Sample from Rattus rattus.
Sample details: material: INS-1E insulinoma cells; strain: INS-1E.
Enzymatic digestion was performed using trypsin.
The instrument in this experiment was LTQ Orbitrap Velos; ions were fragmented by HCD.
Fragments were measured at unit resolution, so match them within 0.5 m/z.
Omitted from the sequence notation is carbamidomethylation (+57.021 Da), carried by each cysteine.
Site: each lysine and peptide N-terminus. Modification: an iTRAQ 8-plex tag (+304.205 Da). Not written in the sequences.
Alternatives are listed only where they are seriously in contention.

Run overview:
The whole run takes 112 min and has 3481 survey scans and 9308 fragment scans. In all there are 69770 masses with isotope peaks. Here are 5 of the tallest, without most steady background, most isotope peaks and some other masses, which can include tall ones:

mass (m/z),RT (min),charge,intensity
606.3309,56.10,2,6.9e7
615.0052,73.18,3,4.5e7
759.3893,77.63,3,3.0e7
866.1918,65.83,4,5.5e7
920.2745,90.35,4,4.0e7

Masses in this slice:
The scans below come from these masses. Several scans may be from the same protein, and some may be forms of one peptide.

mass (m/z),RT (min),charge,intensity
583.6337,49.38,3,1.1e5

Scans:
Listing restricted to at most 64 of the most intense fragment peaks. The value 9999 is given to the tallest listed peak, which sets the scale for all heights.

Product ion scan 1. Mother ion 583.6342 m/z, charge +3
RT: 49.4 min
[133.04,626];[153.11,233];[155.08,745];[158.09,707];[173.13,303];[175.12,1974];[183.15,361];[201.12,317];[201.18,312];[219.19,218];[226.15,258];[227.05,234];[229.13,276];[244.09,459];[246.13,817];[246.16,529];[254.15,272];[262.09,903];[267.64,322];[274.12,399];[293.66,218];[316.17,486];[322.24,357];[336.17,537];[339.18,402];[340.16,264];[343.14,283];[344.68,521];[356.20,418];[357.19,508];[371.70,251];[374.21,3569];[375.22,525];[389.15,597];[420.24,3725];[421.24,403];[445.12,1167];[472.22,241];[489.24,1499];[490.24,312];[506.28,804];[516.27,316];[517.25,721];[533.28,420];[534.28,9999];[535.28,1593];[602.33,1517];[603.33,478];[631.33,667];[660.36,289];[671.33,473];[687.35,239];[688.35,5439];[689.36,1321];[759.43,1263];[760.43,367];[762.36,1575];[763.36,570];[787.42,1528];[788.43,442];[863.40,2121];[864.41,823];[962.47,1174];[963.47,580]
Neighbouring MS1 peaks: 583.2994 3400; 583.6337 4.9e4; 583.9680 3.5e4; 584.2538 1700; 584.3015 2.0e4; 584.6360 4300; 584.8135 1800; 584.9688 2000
Best match: NPATGMIAGGDADVR
Probability: 45%
Source protein: EF-hand and coiled-coil domain containing 1 (Efcc1, D3ZRE8, Rattus norvegicus), if the peptide is right
Fragment ions:
175.12: y1
274.12: y2
389.15: y3
516.27: b2
688.35: b4
158.09: y1-NH3

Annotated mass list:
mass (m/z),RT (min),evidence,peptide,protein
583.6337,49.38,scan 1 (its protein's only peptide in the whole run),NPATGMIAGGDADVR (only a guess),"Efcc1, if the peptide is right (rests on one peptide)"